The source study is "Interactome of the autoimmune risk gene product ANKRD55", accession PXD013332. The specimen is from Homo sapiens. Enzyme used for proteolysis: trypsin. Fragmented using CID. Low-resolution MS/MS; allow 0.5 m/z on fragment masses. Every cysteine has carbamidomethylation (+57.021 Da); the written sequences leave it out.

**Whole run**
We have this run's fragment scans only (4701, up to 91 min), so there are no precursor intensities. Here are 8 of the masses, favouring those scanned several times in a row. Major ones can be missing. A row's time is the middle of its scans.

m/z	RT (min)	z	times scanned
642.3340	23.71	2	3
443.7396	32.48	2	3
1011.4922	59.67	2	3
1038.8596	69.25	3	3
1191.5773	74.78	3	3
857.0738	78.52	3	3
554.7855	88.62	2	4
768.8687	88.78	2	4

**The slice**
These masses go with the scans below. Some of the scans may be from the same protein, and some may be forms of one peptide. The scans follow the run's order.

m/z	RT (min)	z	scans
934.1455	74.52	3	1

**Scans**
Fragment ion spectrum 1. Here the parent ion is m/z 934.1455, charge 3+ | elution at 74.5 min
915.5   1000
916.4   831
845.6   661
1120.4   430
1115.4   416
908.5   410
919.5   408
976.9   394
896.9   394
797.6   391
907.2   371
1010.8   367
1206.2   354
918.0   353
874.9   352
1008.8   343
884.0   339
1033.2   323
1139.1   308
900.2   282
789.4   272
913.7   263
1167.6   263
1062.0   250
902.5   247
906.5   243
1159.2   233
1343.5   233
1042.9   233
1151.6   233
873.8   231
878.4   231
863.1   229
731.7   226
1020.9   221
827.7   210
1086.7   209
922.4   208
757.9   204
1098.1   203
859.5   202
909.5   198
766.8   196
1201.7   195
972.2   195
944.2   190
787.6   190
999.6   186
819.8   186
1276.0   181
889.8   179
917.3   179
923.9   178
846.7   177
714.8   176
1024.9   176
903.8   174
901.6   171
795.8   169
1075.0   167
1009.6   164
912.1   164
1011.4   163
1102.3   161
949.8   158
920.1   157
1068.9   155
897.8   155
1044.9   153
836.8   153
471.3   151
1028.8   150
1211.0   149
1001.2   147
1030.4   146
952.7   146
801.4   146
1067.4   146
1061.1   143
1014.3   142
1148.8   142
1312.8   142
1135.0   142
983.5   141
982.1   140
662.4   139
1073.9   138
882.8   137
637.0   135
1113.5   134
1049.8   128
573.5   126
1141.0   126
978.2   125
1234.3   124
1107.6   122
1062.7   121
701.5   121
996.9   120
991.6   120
Ion assignments: -
Leading candidate: unknown

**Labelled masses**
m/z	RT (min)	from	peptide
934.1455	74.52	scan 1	unassigned